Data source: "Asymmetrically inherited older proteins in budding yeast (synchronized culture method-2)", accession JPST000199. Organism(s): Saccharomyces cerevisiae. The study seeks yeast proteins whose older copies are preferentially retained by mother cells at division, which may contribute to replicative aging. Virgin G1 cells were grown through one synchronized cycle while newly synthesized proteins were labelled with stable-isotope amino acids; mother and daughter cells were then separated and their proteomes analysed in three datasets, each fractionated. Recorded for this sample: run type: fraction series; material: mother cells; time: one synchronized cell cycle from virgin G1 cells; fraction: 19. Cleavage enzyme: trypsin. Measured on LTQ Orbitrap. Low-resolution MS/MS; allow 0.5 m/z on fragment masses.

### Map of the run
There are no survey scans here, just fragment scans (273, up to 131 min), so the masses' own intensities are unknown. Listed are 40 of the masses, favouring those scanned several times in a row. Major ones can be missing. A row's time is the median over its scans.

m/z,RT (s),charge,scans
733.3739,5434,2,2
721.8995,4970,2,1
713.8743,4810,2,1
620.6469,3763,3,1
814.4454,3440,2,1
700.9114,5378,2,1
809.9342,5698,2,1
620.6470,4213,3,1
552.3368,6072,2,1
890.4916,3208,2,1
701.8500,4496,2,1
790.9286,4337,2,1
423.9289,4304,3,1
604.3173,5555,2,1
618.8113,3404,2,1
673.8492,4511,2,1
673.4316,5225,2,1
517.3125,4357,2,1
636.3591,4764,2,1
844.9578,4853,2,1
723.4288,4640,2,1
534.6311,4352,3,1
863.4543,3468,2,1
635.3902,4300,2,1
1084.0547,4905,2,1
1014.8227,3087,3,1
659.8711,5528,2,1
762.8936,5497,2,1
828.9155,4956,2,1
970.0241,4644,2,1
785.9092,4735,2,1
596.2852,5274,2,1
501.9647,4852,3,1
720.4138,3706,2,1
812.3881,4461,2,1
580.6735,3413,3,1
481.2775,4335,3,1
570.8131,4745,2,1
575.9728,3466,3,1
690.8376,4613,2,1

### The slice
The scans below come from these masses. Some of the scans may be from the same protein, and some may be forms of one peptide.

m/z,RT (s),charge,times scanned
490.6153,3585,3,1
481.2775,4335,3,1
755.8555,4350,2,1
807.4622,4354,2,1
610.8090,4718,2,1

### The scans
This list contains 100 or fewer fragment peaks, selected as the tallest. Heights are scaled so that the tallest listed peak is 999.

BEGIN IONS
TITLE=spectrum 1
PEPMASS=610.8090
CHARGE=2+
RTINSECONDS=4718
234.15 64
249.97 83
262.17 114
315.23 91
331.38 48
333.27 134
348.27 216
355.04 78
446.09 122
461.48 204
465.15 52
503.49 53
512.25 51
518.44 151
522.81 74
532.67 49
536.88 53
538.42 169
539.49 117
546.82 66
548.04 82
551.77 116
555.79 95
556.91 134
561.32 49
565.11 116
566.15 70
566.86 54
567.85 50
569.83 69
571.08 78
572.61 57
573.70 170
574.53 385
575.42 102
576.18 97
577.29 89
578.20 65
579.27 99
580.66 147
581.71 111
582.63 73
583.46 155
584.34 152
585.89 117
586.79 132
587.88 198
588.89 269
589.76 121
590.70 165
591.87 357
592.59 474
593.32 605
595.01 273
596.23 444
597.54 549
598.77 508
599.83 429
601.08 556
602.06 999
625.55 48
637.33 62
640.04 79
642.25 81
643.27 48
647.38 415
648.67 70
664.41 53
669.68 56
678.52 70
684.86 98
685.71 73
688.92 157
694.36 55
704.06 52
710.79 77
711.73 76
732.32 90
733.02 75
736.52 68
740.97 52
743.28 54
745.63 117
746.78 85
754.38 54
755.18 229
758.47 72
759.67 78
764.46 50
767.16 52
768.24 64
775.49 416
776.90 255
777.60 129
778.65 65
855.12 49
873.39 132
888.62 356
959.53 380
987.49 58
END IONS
Marked peaks: 602.06 prec-H2O++, 775.49 y6+, 647.38 y5+, 574.53 b5+, 959.53 y8+, 888.62 y7+, 348.27 y3+, 461.48 y4+, 333.27 b3+, 873.39 b7+, 446.09 b4+, 262.17 b2+, 575.42 b5+ M+1, 315.23 b3-H2O+, 758.47 y6-NH3+, 987.49 b8+
ID: C[+57.0215]TALQWLNSK
Est. probability: 99%

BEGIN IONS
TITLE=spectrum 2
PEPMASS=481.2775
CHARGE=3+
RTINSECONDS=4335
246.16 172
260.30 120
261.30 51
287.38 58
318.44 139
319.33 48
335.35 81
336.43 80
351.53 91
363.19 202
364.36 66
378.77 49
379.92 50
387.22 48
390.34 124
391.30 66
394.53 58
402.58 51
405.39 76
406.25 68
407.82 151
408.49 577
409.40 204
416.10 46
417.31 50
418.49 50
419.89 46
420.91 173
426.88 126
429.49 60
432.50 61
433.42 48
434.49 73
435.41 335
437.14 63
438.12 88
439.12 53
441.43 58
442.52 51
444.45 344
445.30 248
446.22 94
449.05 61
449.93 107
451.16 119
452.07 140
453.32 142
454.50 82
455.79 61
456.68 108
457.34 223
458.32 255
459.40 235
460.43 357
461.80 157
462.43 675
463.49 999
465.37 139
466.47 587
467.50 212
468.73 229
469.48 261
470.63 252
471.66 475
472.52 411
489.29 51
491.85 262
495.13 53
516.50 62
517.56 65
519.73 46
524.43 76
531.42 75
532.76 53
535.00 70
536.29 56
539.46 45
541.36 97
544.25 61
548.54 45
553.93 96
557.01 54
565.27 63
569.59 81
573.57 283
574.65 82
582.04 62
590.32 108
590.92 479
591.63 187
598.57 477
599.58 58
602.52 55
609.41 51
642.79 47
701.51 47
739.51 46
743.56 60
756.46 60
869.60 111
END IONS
Marked peaks: 590.92 y11++, 598.57 b11++, 460.43 y4+, 435.41 b8++, 491.85 b9++, 420.91 y8++, 246.16 y2+, 869.60 b8+, 541.36 b10++, 756.46 b7+, 743.56 y7+
ID: NFRPSPGLLVDVK
Est. probability: 75%

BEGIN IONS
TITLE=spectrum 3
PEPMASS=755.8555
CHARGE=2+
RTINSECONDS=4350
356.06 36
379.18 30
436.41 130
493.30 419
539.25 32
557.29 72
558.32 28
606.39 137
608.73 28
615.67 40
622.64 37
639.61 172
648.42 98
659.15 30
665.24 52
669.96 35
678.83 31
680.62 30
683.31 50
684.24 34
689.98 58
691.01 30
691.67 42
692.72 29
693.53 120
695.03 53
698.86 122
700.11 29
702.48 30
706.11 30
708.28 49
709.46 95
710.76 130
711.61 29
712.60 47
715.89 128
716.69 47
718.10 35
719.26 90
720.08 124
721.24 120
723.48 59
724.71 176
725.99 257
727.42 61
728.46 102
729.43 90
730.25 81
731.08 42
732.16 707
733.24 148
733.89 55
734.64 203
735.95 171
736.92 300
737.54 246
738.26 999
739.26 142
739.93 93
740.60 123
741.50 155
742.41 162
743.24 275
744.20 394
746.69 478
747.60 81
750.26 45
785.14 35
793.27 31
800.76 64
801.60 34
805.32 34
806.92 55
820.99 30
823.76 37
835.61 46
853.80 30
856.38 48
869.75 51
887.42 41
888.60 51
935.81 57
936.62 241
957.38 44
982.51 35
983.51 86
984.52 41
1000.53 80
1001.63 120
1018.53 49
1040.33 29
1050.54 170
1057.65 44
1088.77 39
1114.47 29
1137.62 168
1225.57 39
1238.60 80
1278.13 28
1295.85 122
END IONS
Marked peaks: 746.69 prec-H2O++, 493.30 y5+, 936.62 y9+, 1050.54 y10+, 1137.62 y11+, 606.39 y6+, 436.41 y4+, 698.86 y14++, 693.53 y7+, 648.42 y13++, 1238.60 y12+, 1000.53 b10-H2O+, 557.29 b6-H2O+, 1018.53 b10+, 887.42 b9-H2O+, 379.18 y3+, 1114.47 b12-H2O+
ID: NTGTSNWGSIGGGFR
Est. probability: 99%

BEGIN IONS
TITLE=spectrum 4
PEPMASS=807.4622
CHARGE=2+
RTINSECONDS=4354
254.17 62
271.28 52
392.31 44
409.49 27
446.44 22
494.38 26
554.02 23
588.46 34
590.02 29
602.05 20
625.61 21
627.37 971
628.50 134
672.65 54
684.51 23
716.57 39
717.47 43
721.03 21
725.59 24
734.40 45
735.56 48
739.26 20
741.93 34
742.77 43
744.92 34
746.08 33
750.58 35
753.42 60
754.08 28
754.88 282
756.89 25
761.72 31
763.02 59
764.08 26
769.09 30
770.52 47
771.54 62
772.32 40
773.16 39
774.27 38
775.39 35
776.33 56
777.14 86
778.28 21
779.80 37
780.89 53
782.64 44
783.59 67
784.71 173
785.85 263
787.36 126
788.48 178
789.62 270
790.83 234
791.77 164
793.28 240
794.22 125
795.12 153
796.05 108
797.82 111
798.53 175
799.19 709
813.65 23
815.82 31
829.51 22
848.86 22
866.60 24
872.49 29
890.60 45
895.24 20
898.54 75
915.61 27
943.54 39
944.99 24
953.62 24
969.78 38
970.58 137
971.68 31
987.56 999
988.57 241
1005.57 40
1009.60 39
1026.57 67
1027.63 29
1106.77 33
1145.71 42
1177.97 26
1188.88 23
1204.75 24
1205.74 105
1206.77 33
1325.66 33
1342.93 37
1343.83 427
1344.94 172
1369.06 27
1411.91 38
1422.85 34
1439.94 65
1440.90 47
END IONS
Marked peaks: 987.56 b9+, 627.37 y5+, 988.57 b9+ M+1, 970.58 b9-NH3+, 628.50 y5+ M+1, 898.54 y8+, 1026.57 y9+, 716.57 b6+, 1009.60 y9-NH3+, 588.46 b5+, 971.68 b9-NH3+ M+1, 1027.63 y9+ M+1, 872.49 b8+
ID: NR[+6.0201]PTLQVGDLVYAR[+6.0201]
Est. probability: 99%

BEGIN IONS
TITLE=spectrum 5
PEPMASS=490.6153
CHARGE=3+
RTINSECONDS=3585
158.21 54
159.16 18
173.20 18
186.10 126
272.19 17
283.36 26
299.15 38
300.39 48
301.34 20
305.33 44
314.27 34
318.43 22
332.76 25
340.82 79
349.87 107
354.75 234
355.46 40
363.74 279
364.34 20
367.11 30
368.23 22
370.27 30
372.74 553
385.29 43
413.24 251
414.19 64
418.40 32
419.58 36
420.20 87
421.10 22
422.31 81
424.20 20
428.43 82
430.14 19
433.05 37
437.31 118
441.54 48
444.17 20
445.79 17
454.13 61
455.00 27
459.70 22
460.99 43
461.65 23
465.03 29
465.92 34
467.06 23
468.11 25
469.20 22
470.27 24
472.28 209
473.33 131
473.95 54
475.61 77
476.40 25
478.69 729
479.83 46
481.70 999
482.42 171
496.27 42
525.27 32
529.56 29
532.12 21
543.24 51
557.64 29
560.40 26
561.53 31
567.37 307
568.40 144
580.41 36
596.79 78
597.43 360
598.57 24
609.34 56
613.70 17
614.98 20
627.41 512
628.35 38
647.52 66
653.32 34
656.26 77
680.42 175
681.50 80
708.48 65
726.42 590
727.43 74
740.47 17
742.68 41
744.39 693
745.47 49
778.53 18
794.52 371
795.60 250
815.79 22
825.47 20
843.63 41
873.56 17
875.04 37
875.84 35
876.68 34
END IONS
Marked peaks: 744.39 y6+, 726.42 b7+, 372.74 y6++, 597.43 y5+, 567.37 b10++, 363.74 b7++ or y6-H2O++, 413.24 b4+, 354.75 b7-H2O++, 437.31 b8++, 420.20 y7-H2O++ or y11+++, 428.43 b8-H2O++, 727.43 b7+ M+1, 414.19 b4+ M+1, 745.47 y6+ M+1, 598.57 y5+ M+1, 873.56 b8+
ID: NPSNVTLFK[+4.0251]QDAK[+4.0251]
Est. probability: 75%

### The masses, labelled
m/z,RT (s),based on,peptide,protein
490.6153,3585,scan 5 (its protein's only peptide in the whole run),NPSNVTLFK[+4.0251]QDAK[+4.0251] (uncertain),"UPS3, if the peptide is right (rests on one peptide)"
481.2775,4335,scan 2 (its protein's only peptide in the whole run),NFRPSPGLLVDVK (uncertain),"DUR1,2, if the peptide is right (rests on one peptide)"
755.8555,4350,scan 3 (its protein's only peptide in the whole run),NTGTSNWGSIGGGFR,DBP1 (rests on one peptide)
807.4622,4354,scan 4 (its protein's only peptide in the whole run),NR[+6.0201]PTLQVGDLVYAR[+6.0201],RRP40 (rests on one peptide)
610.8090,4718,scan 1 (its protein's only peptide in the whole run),C[+57.0215]TALQWLNSK,LAP2 (rests on one peptide)